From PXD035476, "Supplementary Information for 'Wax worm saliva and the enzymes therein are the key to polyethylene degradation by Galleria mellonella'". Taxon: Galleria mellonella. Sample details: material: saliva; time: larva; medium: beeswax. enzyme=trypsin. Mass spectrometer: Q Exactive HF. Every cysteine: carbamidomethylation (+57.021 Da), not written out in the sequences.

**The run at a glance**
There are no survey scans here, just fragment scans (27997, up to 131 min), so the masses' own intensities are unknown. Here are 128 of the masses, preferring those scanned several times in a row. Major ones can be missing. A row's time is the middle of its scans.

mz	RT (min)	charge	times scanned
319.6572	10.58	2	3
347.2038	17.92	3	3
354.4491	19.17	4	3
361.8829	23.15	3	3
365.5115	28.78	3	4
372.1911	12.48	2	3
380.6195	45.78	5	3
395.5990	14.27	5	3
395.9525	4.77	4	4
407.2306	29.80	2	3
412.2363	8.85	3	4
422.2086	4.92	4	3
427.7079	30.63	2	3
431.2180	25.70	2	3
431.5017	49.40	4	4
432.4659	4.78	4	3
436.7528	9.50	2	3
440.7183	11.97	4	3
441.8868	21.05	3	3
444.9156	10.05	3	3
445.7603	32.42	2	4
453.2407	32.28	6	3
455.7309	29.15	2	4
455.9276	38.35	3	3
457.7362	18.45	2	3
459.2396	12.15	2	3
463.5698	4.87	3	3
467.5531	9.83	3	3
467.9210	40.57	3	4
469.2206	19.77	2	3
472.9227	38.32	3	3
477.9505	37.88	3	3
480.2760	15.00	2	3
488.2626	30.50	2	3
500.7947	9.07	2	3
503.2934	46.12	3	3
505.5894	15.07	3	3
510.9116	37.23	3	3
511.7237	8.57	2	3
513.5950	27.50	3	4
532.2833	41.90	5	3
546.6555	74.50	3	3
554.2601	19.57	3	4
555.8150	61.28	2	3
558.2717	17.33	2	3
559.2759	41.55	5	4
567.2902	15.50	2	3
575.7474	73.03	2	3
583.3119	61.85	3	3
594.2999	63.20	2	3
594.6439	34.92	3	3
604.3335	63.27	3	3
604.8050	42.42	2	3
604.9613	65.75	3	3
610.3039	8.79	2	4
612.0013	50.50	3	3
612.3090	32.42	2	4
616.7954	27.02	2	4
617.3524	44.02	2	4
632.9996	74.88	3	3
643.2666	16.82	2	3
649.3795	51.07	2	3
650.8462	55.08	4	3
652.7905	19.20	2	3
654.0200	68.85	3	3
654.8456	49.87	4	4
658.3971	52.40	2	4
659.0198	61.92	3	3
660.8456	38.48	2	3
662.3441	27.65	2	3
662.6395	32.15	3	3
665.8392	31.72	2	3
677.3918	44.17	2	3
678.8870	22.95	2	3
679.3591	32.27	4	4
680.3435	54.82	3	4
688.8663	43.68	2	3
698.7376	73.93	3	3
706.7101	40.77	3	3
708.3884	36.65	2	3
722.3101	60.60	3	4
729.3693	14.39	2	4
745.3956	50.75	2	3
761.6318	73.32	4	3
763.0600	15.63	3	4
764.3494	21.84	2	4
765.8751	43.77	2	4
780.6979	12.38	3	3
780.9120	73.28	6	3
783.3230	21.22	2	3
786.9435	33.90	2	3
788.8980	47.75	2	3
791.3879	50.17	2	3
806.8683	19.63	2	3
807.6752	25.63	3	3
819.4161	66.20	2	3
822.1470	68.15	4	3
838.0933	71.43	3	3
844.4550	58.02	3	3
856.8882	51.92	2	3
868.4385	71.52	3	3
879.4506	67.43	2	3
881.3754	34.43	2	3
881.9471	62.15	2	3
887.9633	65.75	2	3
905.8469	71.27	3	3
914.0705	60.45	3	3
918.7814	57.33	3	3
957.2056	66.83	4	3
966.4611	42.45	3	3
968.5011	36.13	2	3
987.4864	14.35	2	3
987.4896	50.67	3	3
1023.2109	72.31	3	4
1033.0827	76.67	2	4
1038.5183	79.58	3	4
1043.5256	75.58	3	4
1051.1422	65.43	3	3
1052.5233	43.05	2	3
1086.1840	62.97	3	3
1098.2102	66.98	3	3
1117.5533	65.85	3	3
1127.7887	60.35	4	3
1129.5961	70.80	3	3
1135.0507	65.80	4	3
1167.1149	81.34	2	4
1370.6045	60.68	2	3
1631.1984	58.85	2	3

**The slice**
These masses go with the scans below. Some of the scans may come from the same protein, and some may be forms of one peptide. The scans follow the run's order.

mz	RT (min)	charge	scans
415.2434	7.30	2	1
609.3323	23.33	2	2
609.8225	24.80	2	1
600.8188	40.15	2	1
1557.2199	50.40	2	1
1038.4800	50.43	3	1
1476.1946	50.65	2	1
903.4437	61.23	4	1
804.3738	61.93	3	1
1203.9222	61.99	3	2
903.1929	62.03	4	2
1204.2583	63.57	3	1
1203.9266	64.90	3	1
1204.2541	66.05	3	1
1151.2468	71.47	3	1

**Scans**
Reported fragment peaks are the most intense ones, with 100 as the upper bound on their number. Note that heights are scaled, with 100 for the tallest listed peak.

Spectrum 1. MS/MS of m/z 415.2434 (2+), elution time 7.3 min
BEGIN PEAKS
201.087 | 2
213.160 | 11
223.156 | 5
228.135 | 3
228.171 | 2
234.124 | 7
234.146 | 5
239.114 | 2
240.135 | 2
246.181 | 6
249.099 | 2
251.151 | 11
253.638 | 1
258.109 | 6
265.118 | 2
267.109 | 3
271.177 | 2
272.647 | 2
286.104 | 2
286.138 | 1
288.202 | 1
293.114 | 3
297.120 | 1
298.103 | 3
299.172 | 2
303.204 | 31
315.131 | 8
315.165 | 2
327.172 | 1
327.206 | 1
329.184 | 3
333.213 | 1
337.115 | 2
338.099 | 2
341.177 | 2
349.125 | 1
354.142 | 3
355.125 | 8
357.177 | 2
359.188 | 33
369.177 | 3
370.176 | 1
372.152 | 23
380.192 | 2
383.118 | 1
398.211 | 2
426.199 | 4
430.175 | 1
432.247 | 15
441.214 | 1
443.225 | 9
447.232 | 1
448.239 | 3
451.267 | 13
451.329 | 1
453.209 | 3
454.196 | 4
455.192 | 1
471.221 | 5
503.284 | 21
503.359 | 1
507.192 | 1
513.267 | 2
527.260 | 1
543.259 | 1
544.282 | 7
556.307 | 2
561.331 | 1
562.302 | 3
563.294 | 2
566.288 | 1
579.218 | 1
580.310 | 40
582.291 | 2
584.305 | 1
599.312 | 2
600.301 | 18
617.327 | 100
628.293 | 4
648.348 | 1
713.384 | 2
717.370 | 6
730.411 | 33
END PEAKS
Fragment matches: 246.181: y2 +VK; 303.204: y3 +G; 432.247: y4 +E; 503.284: y5 +A; 617.327: y6 +N; 730.411: y7 +I; 213.160: b2 +VI; 327.206: b3 +N; 584.305: b6 +AEG; 228.171: y2-H2O; 599.312: y6-H2O; 600.301: y6-NH3; 713.384: y7-NH3; 556.307: a6; 201.087: internal-AE; 228.135: internal-IN; 258.109: internal-AEG; 286.138: internal-EGV; 297.120: internal-NAE-H2O; 299.172: internal-INA; 315.131: internal-NAE; 357.177: internal-AEGV; 372.152: internal-NAEG
Peptide: VINAEGVK (99%)

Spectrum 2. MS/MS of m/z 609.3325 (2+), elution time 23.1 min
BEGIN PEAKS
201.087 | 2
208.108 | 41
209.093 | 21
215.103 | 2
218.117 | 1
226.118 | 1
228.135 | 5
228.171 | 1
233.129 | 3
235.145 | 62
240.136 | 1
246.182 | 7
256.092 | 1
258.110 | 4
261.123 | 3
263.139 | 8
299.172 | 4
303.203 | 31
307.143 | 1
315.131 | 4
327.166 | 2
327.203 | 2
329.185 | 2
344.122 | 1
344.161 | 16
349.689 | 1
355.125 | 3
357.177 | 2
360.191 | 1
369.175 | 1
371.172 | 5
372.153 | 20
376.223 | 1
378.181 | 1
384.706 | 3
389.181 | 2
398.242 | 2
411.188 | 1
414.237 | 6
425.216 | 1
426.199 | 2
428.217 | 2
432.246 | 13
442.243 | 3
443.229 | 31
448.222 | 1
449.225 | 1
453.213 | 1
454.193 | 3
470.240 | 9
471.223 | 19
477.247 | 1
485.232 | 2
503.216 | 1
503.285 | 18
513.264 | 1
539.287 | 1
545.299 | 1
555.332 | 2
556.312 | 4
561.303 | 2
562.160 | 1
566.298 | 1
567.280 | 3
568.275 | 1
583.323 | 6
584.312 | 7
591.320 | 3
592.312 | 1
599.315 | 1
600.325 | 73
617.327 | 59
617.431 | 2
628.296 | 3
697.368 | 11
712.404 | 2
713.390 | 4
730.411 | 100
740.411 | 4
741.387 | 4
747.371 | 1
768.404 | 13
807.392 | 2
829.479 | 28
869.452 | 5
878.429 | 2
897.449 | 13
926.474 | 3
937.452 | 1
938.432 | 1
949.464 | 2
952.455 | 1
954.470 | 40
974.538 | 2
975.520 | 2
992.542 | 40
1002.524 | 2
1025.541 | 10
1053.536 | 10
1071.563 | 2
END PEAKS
Against scan 1, the neutral mass is about 388.18 Da heavier. Shared peaks include scan 1's y2, y3, y4, y5, y6 and y7.
Fragment matches: 246.182: y2 +VK; 303.203: y3 +G; 432.246: y4 +E; 503.285: y5 +A; 617.327: y6 +N; 730.411: y7 +I; 829.479: y8 +V; 992.542: y9 +Y; 545.299: y10++ +P; 226.118: b2 +QP; 389.181: b3 +Y; 228.171: y2-H2O; 414.237: y4-H2O; 599.315: y6-H2O; 712.404: y7-H2O; 713.390: y7-NH3; 974.538: y9-H2O; 975.520: y9-NH3; 208.108: b2-H2O; 209.093: b2-NH3; 371.172: b3-H2O; 372.153: b3-NH3; 470.240: b4-H2O; 471.223: b4-NH3; 583.323: b5-H2O; 584.312: b5-NH3; 697.368: b6-H2O; 768.404: b7-H2O; 897.449: b8-H2O; 954.470: b9-H2O; 1053.536: b10-H2O; 600.325: p-H2O++; 201.087: internal-AE; 228.135: internal-IN; 233.129: internal-PY-CO; 235.145: internal-YV-CO; 258.110: internal-AEG; 261.123: internal-PY; 263.139: internal-YV; 299.172: internal-INA; 315.131: internal-NAE; 327.203: internal-VIN; 357.177: internal-AEGV; 360.191: internal-PYV; 376.223: internal-YVI; 398.242: internal-VINA; 428.217: internal-INAE
Peptide: QPYVINAEGVK (99%)

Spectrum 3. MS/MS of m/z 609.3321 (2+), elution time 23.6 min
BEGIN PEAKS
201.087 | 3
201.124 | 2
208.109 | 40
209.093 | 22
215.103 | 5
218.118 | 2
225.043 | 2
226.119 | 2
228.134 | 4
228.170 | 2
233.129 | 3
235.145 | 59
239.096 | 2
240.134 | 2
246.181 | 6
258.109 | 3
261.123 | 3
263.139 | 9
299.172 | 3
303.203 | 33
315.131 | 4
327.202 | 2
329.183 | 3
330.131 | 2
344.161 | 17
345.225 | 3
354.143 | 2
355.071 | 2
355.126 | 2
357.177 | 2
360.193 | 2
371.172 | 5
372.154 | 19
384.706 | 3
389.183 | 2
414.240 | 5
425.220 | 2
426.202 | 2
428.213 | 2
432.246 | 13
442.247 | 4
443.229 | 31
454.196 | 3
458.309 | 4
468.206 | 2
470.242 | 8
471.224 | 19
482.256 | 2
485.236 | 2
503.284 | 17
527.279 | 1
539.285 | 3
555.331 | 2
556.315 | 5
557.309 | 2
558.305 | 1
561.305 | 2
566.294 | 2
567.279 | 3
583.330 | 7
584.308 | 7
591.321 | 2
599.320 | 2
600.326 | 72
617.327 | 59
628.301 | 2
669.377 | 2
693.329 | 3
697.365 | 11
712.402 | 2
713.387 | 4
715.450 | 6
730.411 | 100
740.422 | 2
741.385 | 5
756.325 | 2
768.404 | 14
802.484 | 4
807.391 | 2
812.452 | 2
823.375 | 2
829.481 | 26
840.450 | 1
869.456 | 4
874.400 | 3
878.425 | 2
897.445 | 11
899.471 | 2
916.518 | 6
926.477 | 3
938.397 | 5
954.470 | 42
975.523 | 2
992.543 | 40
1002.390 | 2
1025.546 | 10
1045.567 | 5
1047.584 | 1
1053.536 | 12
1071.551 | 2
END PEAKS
The same precursor as scan 2. The peaks in common include that scan's y2, y3, y4, y5, y6, y7, y8 and y9.
Fragment matches: 246.181: y2 +VK; 303.203: y3 +G; 432.246: y4 +E; 503.284: y5 +A; 617.327: y6 +N; 730.411: y7 +I; 829.481: y8 +V; 992.543: y9 +Y; 226.119: b2 +QP; 389.183: b3 +Y; 1071.551: b10; 228.170: y2-H2O; 414.240: y4-H2O; 599.320: y6-H2O; 712.402: y7-H2O; 713.387: y7-NH3; 812.452: y8-NH3; 975.523: y9-NH3; 208.109: b2-H2O; 209.093: b2-NH3; 371.172: b3-H2O; 372.154: b3-NH3; 470.242: b4-H2O; 471.224: b4-NH3; 583.330: b5-H2O; 584.308: b5-NH3; 697.365: b6-H2O; 768.404: b7-H2O; 897.445: b8-H2O; 954.470: b9-H2O; 1053.536: b10-H2O; 600.326: p-H2O++; 201.087: internal-AE; 228.134: internal-IN; 233.129: internal-PY-CO; 235.145: internal-YV-CO; 258.109: internal-AEG; 261.123: internal-PY; 263.139: internal-YV; 299.172: internal-INA; 315.131: internal-NAE; 327.202: internal-VIN; 357.177: internal-AEGV; 360.193: internal-PYV; 428.213: internal-INAE
Peptide: QPYVINAEGVK (99%)

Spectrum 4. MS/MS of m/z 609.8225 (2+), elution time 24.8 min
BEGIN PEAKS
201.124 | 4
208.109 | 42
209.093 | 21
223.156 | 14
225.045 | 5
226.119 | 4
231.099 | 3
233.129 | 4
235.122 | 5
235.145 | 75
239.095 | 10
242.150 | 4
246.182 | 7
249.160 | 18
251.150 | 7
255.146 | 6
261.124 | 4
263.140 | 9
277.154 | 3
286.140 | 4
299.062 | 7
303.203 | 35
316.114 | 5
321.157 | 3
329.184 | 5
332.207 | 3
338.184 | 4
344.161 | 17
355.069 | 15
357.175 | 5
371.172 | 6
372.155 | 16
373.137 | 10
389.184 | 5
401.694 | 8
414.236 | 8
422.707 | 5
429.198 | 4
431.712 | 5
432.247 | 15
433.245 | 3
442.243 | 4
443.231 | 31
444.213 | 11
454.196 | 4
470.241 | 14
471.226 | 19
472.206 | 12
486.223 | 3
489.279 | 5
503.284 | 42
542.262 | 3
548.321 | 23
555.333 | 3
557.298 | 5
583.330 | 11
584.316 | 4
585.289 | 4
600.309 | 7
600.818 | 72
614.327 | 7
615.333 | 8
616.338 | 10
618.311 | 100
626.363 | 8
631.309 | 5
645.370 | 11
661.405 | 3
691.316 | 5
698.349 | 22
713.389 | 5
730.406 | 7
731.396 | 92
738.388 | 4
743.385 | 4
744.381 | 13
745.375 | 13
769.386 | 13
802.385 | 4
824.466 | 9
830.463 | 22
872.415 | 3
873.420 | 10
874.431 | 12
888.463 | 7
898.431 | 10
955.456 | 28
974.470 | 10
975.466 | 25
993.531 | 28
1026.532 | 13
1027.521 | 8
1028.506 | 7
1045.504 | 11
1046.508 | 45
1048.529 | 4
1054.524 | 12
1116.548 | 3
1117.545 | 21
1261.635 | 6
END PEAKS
Relative to scan 2, the neutral mass is about 0.98 Da heavier. Shared peaks include that scan's b2, b3, y2, y3, y4 and y5. Shifted by that mass: scan 2's y6 to 618.311, y7 to 731.396, y8 to 830.463, y9 to 993.531.
Fragment matches: 246.182: y2 +VK; 303.203: y3 +G; 432.247: y4 +E; 503.284: y5 +A; 618.311: y6 +N[Deamidated]; 731.396: y7 +I; 830.463: y8 +V; 993.531: y9 +Y; 226.119: b2 +QP; 389.184: b3 +Y; 414.236: y4-H2O; 713.389: y7-H2O; 208.109: b2-H2O; 209.093: b2-NH3; 371.172: b3-H2O; 372.155: b3-NH3; 470.241: b4-H2O; 471.226: b4-NH3; 583.330: b5-H2O; 698.349: b6-H2O; 769.386: b7-H2O; 898.431: b8-H2O; 955.456: b9-H2O; 1054.524: b10-H2O; 600.818: p-H2O++; 233.129: internal-PY-CO; 235.145: internal-YV-CO; 261.124: internal-PY; 263.140: internal-YV; 286.140: internal-EGV; 316.114: internal-N[Deamidated]AE; 357.175: internal-AEGV; 373.137: internal-N[Deamidated]AEG; 429.198: internal-IN[Deamidated]AE
Peptide: QPYVIN[Deamidated]AEGVK (99%)

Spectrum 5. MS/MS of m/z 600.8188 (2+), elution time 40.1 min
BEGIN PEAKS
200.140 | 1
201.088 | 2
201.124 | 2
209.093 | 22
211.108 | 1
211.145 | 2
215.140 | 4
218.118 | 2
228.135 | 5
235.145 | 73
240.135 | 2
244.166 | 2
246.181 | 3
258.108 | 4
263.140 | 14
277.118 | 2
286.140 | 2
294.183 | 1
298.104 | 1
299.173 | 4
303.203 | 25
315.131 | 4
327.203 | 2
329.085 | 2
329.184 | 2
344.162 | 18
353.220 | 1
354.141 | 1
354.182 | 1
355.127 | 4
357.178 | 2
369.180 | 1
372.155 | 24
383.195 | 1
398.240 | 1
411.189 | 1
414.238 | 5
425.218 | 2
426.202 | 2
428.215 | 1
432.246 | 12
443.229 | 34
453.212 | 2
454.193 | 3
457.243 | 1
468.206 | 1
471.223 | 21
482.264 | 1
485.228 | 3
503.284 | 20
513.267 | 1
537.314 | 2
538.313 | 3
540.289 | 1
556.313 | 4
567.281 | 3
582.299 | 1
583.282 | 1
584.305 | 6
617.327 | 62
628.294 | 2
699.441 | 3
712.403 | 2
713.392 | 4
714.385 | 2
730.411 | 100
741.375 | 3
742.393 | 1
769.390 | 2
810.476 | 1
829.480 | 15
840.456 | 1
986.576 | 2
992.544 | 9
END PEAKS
Compared with scan 3, this peptide measures about 17.03 Da lighter. The peaks in common include scan 3's y2, y3, y4, y5, y6, y7, y8 and y9. Shifted by that mass: that scan's b2 to 209.093, b3 to 372.155.
Fragment matches: 246.181: y2 +VK; 303.203: y3 +G; 432.246: y4 +E; 503.284: y5 +A; 617.327: y6 +N; 730.411: y7 +I; 829.480: y8 +V; 992.544: y9 +Y; 209.093: b2 +[Gln->pyro-Glu]-QP; 372.155: b3 +Y; 471.223: b4 +V; 584.305: b5 +I; 769.390: b7 +NA; 414.238: y4-H2O; 712.403: y7-H2O; 355.127: b3-NH3; 453.212: b4-H2O; 454.193: b4-NH3; 567.281: b5-NH3; 344.162: a3; 443.229: a4; 556.313: a5; 200.140: internal-IN-CO; 201.088: internal-AE; 228.135: internal-IN; 235.145: internal-YV-CO; 258.108: internal-AEG; 263.140: internal-YV; 286.140: internal-EGV; 299.173: internal-INA; 315.131: internal-NAE; 327.203: internal-VIN; 357.178: internal-AEGV; 398.240: internal-VINA; 428.215: internal-INAE
Peptide: [Gln->pyro-Glu]-QPYVINAEGVK (99%)

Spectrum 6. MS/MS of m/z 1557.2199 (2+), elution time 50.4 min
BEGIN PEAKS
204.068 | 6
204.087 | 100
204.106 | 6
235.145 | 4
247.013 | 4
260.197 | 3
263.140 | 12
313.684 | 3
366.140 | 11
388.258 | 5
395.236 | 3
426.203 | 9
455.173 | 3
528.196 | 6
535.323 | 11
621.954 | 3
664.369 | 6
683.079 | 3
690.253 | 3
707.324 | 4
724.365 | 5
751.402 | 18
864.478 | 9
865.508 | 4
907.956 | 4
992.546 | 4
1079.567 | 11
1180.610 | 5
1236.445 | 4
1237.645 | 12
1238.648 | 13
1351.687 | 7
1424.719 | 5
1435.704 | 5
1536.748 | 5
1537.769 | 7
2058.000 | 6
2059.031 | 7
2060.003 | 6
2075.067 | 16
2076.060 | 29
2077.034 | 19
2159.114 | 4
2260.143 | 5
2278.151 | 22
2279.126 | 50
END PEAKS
Fragment matches: 260.197: y2 +LK; 388.258: y3 +Q; 535.323: y4 +F; 664.369: y5 +E; 751.402: y6 +S; 864.478: y7 +L; 992.546: y8 +Q; 1079.567: y9 +S; 1180.610: y10 +T; 1237.645: y11 +G; 1351.687: y12 +N; 1536.748: y14 +NA; 263.140: b2 +VY; 426.203: b3 +Y; 724.365: b6 +LNA; 235.145: a2; 204.087: HexNAc; 366.140: HexHexNAc; 528.196: Hex2HexNAc; 2075.067: Y0; 2278.151: Y1; 1238.648: y11 M+1; 2076.060: Y0 M+1
Peptide: VYYLNANGTSQLSEFQLK plus an N-glycan near 1038 Da; its composition is open (90%)

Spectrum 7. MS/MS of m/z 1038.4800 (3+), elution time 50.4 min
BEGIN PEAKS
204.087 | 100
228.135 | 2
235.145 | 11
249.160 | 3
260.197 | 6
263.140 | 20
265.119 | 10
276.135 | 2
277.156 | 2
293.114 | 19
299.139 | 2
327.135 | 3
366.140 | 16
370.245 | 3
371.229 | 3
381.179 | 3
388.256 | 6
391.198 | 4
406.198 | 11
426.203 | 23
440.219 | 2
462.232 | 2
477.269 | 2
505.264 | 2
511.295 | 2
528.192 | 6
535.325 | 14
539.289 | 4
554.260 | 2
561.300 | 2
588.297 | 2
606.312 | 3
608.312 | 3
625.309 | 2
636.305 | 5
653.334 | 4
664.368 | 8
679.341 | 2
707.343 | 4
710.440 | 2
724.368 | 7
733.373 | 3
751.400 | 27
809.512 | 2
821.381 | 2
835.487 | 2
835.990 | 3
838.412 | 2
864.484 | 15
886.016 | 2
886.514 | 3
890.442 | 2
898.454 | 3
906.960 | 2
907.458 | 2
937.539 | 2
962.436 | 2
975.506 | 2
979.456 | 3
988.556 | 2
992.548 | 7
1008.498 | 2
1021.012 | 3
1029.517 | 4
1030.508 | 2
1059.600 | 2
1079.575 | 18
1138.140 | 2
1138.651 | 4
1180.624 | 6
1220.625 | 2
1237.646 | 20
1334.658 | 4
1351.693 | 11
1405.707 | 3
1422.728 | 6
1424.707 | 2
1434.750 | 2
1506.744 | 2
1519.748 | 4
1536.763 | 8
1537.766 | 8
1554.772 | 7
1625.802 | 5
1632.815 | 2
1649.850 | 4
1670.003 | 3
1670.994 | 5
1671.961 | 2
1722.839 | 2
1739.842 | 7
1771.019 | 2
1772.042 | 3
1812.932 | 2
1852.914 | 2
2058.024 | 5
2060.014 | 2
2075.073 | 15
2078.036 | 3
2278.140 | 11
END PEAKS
Fragment matches: none made
Peptide: not identified

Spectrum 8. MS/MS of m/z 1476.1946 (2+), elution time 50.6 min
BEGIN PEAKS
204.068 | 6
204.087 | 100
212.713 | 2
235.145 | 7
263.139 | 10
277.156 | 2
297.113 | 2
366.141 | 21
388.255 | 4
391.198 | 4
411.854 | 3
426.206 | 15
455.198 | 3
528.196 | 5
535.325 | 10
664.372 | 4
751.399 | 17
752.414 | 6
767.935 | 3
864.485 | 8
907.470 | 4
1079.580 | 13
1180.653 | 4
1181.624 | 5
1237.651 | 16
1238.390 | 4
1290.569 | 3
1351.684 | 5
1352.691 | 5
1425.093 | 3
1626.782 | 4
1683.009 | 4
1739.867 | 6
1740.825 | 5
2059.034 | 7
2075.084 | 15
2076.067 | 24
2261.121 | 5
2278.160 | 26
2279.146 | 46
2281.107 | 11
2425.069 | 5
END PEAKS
Fragment matches: 388.255: y3 +QLK; 535.325: y4 +F; 664.372: y5 +E; 751.399: y6 +S; 864.485: y7 +L; 1079.580: y9 +SQ; 1237.651: y11 +GT; 1351.684: y12 +N; 263.139: b2 +VY; 426.206: b3 +Y; 235.145: a2; 204.087: HexNAc; 366.141: HexHexNAc; 528.196: Hex2HexNAc; 2075.084: Y0; 2278.160: Y1; 277.156: internal-YL; 391.198: internal-YLN; 1352.691: y12 M+1; 2279.146: Y1 M+1
Peptide: VYYLNANGTSQLSEFQLK with an N-glycan of about 876 Da, composition not settled (90%)

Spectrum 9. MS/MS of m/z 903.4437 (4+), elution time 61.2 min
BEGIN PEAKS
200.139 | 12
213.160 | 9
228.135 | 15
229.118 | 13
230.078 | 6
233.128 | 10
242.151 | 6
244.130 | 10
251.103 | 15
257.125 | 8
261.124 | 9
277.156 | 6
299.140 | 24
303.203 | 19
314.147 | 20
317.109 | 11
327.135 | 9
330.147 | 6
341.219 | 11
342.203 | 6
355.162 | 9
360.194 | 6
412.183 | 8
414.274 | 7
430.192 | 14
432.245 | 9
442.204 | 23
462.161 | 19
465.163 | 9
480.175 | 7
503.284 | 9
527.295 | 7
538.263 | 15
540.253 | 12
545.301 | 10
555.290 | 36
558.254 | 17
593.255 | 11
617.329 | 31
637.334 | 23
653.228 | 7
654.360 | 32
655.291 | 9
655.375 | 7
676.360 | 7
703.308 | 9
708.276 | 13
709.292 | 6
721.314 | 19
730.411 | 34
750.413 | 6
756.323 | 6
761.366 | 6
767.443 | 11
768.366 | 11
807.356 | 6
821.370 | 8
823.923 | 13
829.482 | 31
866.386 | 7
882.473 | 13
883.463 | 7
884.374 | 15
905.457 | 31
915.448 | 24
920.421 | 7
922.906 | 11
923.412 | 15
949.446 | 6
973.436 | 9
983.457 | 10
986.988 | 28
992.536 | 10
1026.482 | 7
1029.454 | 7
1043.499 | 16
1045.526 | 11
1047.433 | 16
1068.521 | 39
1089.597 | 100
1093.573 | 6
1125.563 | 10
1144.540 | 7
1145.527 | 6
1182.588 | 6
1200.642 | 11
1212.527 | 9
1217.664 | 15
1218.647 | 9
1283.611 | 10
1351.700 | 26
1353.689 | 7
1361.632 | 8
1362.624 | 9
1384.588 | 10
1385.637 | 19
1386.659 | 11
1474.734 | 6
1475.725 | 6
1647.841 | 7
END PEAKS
Fragment matches: 303.203: y3 +GVK; 432.245: y4 +E; 503.284: y5 +A; 617.329: y6 +N; 730.411: y7 +I; 829.482: y8 +V; 992.536: y9 +Y; 1089.597: y10 +P; 545.301: y10++; 1217.664: y11 +Q; 823.923: y15++; 905.457: y16++ +Y; 986.988: y17++ +Y; 1068.521: y18++ +Y; 314.147: b3 +NAQ; 442.204: b4 +Q; 555.290: b5 +L; 654.360: b6 +V; 767.443: b7 +L; 882.473: b8 +D; 1045.526: b9 +Y; 1361.632: b12 +SDN; 1474.734: b13 +I; 1200.642: y11-NH3; 538.263: b5-NH3; 637.334: b6-NH3; 750.413: b7-NH3; 527.295: a5; 200.139: internal-NI-CO; 213.160: internal-LV; 228.135: internal-NI; 229.118: internal-LD; 230.078: internal-DN; 233.128: internal-PY-CO; 242.151: internal-QL; 244.130: internal-DK; 251.103: internal-YS; 257.125: internal-QQ; 261.124: internal-PY; 277.156: internal-IY; 299.140: internal-YY-CO; 317.109: internal-SDN; 327.135: internal-YY; 341.219: internal-QLV; 360.194: internal-PYV; 430.192: internal-SDNI; 465.163: internal-YGED; 480.175: internal-YSDN; 1362.624: b12 M+1; 1475.725: b13 M+1
Peptide: NAQQLVLDYSDNIYYYGEDKQPYVINAEGVK as its M+1 isotope (60%); alternatively NAQQLVLDYSDN[Deamidated]IYYYGEDKQPYVINAEGVK (30%)

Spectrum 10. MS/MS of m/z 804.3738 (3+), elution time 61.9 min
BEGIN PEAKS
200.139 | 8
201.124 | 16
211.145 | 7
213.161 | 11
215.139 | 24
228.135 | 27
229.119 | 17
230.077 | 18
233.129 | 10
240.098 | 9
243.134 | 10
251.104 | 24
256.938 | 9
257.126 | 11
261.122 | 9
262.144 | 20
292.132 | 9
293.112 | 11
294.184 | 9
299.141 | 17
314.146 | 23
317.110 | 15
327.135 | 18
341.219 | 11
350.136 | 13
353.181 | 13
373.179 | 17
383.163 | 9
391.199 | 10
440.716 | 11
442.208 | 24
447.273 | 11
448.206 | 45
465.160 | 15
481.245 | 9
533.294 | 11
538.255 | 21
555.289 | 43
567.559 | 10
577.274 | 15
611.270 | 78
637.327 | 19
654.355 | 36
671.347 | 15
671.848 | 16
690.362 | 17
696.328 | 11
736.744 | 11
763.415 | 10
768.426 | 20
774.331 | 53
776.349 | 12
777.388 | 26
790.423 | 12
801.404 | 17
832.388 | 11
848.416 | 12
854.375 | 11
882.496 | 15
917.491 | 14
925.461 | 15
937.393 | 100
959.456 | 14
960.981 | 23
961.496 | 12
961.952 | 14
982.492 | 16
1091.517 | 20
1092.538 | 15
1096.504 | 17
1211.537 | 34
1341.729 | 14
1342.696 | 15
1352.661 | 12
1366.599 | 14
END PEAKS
Fragment matches: 262.144: y2 +DK; 448.206: y4 +GE; 611.270: y5 +Y; 774.331: y6 +Y; 937.393: y7 +Y; 1366.599: y11; 314.146: b3 +NAQ; 442.208: b4 +Q; 555.289: b5 +L; 654.355: b6 +V; 373.179: y3-H2O; 538.255: b5-NH3; 637.327: b6-NH3; 317.110: internal-SDN; 341.219: internal-QLV; 350.136: internal-YGE; 391.199: internal-NIY; 465.160: internal-YGED
Peptide: NAQQLVLDYSDNIYYYGEDK (99%)

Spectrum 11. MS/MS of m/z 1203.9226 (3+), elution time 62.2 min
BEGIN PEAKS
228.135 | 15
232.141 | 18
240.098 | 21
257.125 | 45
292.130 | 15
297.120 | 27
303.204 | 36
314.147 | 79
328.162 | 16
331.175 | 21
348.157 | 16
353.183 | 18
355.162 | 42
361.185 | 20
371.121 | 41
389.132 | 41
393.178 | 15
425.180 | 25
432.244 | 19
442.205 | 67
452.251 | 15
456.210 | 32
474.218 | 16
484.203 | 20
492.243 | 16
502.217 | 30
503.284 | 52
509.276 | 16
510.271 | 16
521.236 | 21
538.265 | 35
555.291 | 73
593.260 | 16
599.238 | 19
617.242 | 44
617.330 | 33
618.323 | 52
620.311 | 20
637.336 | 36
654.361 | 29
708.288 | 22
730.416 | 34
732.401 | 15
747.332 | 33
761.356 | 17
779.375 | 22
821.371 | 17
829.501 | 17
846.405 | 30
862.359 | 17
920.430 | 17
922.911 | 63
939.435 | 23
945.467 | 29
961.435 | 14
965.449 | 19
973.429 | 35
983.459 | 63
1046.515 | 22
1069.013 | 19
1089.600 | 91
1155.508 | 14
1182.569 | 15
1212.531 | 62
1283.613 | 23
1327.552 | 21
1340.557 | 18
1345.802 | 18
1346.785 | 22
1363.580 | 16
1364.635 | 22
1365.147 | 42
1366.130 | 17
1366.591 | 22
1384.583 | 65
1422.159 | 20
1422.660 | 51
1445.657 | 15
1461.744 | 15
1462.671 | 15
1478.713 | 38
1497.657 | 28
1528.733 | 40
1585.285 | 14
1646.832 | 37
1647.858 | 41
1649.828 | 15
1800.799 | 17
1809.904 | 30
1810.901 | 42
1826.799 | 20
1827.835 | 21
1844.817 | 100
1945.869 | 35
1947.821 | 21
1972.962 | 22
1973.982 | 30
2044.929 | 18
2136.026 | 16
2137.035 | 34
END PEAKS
Against scan 10, the neutral mass is about 1198.65 Da heavier. Recurring here: scan 10's b3, b4, b5 and b6. Moved by the same mass: scan 10's y4 to 1646.832 (y15 here), y5 to 1809.904 (y16 here), y6 to 1972.962 (y17 here), y7 to 2136.026 (y18 here).
Fragment matches: 303.204: y3 +GVK; 432.244: y4 +E; 503.284: y5 +A; 617.330: y6 +N; 730.416: y7 +I; 1089.600: y10 +PYV; 1646.832: y15; 1809.904: y16 +Y; 1972.962: y17 +Y; 2136.026: y18 +Y; 1364.635: y23++; 1422.159: y24++ +D; 1478.713: y25++ +L; 314.147: b3 +NAQ; 442.205: b4 +Q; 555.291: b5 +L; 654.361: b6 +V; 297.120: b3-NH3; 425.180: b4-NH3; 538.265: b5-NH3; 637.336: b6-NH3; 1945.869: b16-H2O; 328.162: internal-AQQ; 1365.147: y23++ M+1; 1422.660: y24++ M+1; 1810.901: y16 M+1; 1973.982: y17 M+1; 2137.035: y18 M+1
Peptide: NAQQLVLDYSDNIYYYGEDKQPYVINAEGVK (99%)

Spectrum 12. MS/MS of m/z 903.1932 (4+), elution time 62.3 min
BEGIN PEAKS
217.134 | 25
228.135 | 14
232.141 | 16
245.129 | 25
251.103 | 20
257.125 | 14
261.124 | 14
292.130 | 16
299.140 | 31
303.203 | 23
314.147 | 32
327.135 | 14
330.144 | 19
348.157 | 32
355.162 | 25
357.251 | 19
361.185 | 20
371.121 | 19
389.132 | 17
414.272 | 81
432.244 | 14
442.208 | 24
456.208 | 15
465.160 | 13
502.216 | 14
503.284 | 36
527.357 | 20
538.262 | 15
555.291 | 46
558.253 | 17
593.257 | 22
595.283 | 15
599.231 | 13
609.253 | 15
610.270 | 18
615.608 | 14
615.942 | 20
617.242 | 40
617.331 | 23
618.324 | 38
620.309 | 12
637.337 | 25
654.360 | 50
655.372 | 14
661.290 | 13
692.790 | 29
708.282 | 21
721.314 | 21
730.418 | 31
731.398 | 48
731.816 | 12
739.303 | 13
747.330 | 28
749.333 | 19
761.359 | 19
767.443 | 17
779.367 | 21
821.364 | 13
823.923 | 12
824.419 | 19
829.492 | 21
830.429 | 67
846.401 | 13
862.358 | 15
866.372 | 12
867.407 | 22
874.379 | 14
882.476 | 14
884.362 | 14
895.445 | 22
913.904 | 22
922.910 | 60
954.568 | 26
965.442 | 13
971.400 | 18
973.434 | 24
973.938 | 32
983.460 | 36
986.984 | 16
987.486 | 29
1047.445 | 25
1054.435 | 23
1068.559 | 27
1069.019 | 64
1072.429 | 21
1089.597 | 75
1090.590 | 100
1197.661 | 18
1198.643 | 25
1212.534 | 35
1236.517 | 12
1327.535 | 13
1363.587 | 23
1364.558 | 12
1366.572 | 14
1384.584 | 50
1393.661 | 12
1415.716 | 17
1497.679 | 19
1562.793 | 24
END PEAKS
Same neutral mass as scan 11, in a different charge state and at about the same time. The peaks in common include scan 11's b5, b6, y3, y4, y5, y6, y7 and y10.
Fragment matches: 303.203: y3 +GVK; 432.244: y4 +E; 503.284: y5 +A; 617.331: y6 +N; 730.418: y7 +I; 829.492: y8 +V; 1089.597: y10 +PY; 823.923: y15++; 986.984: y17++ +YY; 314.147: b3 +NAQ; 442.208: b4 +Q; 555.291: b5 +L; 654.360: b6 +V; 767.443: b7 +L; 882.476: b8 +D; 538.262: b5-NH3; 637.337: b6-NH3; 824.419: y15++ M+1; 987.486: y17++ M+1
Peptide: NAQQLVLDYSDNIYYYGEDKQPYVINAEGVK (99%)

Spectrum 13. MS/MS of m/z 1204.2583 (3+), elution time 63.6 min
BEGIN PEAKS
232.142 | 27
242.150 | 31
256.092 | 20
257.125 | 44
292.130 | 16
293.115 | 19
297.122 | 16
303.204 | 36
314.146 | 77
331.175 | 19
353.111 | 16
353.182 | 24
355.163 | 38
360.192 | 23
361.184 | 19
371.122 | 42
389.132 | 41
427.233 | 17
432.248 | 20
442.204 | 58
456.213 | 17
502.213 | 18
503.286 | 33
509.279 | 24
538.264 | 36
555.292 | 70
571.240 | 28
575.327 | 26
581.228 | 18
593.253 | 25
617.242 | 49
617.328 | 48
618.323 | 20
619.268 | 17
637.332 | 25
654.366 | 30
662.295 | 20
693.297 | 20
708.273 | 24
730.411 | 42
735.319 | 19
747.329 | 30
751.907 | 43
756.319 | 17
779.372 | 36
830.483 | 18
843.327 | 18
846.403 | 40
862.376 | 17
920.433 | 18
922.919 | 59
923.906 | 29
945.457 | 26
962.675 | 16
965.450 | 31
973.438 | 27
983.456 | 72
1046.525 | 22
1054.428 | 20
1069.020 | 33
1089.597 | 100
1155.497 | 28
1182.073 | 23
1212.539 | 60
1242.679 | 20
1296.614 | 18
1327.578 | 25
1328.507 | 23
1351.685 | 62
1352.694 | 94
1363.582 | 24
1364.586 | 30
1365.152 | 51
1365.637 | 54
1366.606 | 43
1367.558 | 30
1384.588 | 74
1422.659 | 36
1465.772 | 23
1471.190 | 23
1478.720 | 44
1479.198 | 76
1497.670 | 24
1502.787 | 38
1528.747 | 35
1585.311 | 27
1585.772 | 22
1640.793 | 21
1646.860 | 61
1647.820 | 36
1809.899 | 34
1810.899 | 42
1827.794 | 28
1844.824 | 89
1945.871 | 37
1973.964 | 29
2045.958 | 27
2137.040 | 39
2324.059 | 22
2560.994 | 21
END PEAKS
Against scan 11, this peptide measures about 1.01 Da heavier. Shared peaks include scan 11's b5, b6, y3, y4, y5, y6, y7 and y10. Shifted by that mass, divided by the ion's charge: that scan's y15 to 1647.820, y16 to 1810.899, y17 to 1973.964, y18 to 2137.040, y23++ to 1365.152.
Fragment matches: 303.204: y3 +GVK; 432.248: y4 +E; 503.286: y5 +A; 617.328: y6 +N; 730.411: y7 +I; 1089.597: y10 +PYV; 1647.820: y15; 1810.899: y16 +Y; 1973.964: y17 +Y; 2137.040: y18 +Y; 1069.020: y18++; 1365.152: y23++; 1422.659: y24++ +D; 1479.198: y25++ +L; 1528.747: y26++ +V; 314.146: b3 +NAQ; 442.204: b4 +Q; 555.292: b5 +L; 654.366: b6 +V; 1640.793: y28-NH3++; 297.122: b3-NH3; 538.264: b5-NH3; 637.332: b6-NH3; 360.192: internal-PYV
Peptide: NAQQLVLDYSDNIYYYGEDKQ[Deamidated]PYVINAEGVK (80%)

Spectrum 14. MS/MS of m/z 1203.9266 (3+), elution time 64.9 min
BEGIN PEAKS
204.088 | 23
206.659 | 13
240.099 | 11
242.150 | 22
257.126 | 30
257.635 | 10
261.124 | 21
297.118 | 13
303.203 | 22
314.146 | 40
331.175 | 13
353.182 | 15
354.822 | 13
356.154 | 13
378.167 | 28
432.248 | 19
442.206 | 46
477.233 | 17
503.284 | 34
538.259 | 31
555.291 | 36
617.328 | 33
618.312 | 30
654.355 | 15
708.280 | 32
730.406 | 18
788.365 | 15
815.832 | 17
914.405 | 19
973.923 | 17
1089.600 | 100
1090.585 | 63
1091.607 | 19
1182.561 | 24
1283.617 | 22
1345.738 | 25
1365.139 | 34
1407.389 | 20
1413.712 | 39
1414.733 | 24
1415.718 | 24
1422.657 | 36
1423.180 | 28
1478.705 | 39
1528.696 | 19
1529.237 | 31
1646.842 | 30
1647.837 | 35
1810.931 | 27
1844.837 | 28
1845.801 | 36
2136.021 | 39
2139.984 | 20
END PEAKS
The same precursor as scan 11, but 3 min later. Shared peaks include that scan's y4, y5, y6, y7, y10, y15, y18 and y25++.
Fragment matches: 303.203: y3 +GVK; 432.248: y4 +E; 503.284: y5 +A; 617.328: y6 +N; 730.406: y7 +I; 1089.600: y10 +PYV; 1345.738: y12 +KQ; 1646.842: y15 +GED; 2136.021: y18 +YYY; 1478.705: y25++; 314.146: b3 +NAQ; 442.206: b4 +Q; 555.291: b5 +L; 654.355: b6 +V; 297.118: b3-NH3; 538.259: b5-NH3; 1647.837: y15 M+1
Peptide: NAQQLVLDYSDNIYYYGEDKQPYVINAEGVK (90%)

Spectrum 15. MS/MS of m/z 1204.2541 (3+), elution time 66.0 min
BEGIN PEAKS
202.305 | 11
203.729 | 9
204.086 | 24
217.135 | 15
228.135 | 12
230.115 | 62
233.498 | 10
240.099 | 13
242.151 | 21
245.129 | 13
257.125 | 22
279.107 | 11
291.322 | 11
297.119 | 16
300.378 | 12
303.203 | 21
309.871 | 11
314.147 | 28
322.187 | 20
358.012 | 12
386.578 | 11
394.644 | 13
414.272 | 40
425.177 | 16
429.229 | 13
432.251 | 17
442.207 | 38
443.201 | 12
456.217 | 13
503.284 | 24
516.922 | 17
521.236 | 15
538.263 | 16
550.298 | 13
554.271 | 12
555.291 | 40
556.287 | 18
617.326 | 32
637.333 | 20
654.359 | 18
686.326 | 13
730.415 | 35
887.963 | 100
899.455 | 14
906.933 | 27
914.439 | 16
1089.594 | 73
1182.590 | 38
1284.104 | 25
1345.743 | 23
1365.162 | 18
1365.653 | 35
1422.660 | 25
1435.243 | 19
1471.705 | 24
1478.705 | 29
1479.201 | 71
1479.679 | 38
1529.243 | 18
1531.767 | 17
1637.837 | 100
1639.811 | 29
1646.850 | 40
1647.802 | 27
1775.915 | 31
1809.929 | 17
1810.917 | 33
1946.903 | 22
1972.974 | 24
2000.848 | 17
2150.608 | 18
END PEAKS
Against scan 14, this peptide measures about 0.98 Da heavier. Recurring here: that scan's y3, y4, y5, y6, y7, y10, y12 and y15. Shifted by that mass, divided by the ion's charge: scan 14's y25++ to 1479.201.
Fragment matches: 303.203: y3 +GVK; 432.251: y4 +E; 503.284: y5 +A; 617.326: y6 +N; 730.415: y7 +I; 1089.594: y10 +PYV; 1345.743: y12 +KQ; 1646.850: y15 +GED; 1809.929: y16 +Y; 1972.974: y17 +Y; 1182.590: y20++ +N[Deamidated]IY; 1365.162: y23++ +YSD; 1422.660: y24++ +D; 1479.201: y25++ +L; 314.147: b3 +NAQ; 442.207: b4 +Q; 555.291: b5 +L; 654.359: b6 +V; 297.119: b3-NH3; 425.177: b4-NH3; 538.263: b5-NH3; 637.333: b6-NH3; 1946.903: b16-H2O; 1365.653: y23++ M+1; 1810.917: y16 M+1
Peptide: NAQQLVLDYSDN[Deamidated]IYYYGEDKQPYVINAEGVK (90%)

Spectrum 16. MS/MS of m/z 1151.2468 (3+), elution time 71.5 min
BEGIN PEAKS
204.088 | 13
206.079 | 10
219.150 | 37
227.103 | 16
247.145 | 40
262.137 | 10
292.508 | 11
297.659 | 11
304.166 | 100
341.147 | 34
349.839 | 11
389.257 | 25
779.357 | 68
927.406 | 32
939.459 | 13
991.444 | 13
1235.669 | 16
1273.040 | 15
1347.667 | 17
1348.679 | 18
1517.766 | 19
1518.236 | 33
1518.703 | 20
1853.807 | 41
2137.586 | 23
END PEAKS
Fragment matches: 262.137: y2 +DK; 779.357: y7; 1853.807: y16; 927.406: y16++; 991.444: y17++ +K; 247.145: b2 +FV; 304.166: b3 +G; 219.150: a2; 227.103: internal-PE; 341.147: internal-PEN
Peptide: FVGLPENPTSVTLIKPPFVMEDCVPFASDDK as its M+2 isotope (60%)

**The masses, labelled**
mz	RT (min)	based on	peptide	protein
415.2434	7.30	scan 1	VINAEGVK	Uncharacterized protein LOC128202462 (A0ABM3N5V9)
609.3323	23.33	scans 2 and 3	QPYVINAEGVK	Uncharacterized protein LOC128202462 (A0ABM3N5V9)
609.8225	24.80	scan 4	QPYVIN[Deamidated]AEGVK	Uncharacterized protein LOC128202462 (A0ABM3N5V9)
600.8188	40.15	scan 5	[Gln->pyro-Glu]-QPYVINAEGVK	Uncharacterized protein LOC128202462 (A0ABM3N5V9)
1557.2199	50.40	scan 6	VYYLNANGTSQLSEFQLK with an N-glycan of about 1038 Da, composition not settled	Uncharacterized protein LOC128202462 (A0ABM3N5V9)
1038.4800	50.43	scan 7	unknown	-
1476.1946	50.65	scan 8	VYYLNANGTSQLSEFQLK plus an N-glycan near 876 Da; its composition is open	Uncharacterized protein LOC128202462 (A0ABM3N5V9)
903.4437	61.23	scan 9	NAQQLVLDYSDNIYYYGEDKQPYVINAEGVK as its M+1 isotope (uncertain)	Uncharacterized protein LOC128202462 (A0ABM3N5V9)
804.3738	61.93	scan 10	NAQQLVLDYSDNIYYYGEDK	Uncharacterized protein LOC128202462 (A0ABM3N5V9)
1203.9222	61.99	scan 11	NAQQLVLDYSDNIYYYGEDKQPYVINAEGVK	Uncharacterized protein LOC128202462 (A0ABM3N5V9)
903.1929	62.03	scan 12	NAQQLVLDYSDNIYYYGEDKQPYVINAEGVK	Uncharacterized protein LOC128202462 (A0ABM3N5V9)
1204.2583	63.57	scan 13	NAQQLVLDYSDNIYYYGEDKQ[Deamidated]PYVINAEGVK (uncertain)	Uncharacterized protein LOC128202462 (A0ABM3N5V9), if the peptide is right
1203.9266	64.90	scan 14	NAQQLVLDYSDNIYYYGEDKQPYVINAEGVK	Uncharacterized protein LOC128202462 (A0ABM3N5V9)
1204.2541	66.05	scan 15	NAQQLVLDYSDN[Deamidated]IYYYGEDKQPYVINAEGVK	Uncharacterized protein LOC128202462 (A0ABM3N5V9)
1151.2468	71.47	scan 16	FVGLPENPTSVTLIKPPFVMEDCVPFASDDK as its M+2 isotope (uncertain)	Uncharacterized protein LOC128202462 (A0ABM3N5V9), if the peptide is right

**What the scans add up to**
- Scans 1, 2, 3, 4, 5, 6, 8, 9, 10, 11, 12, 14 and 15: 5 peptides of Uncharacterized protein LOC128202462 (LOC128202462, A0ABM3N5V9). These scans cover residues 194-224 and 257-274 of its 338 residues. Scans 13 and 16 may belong here too.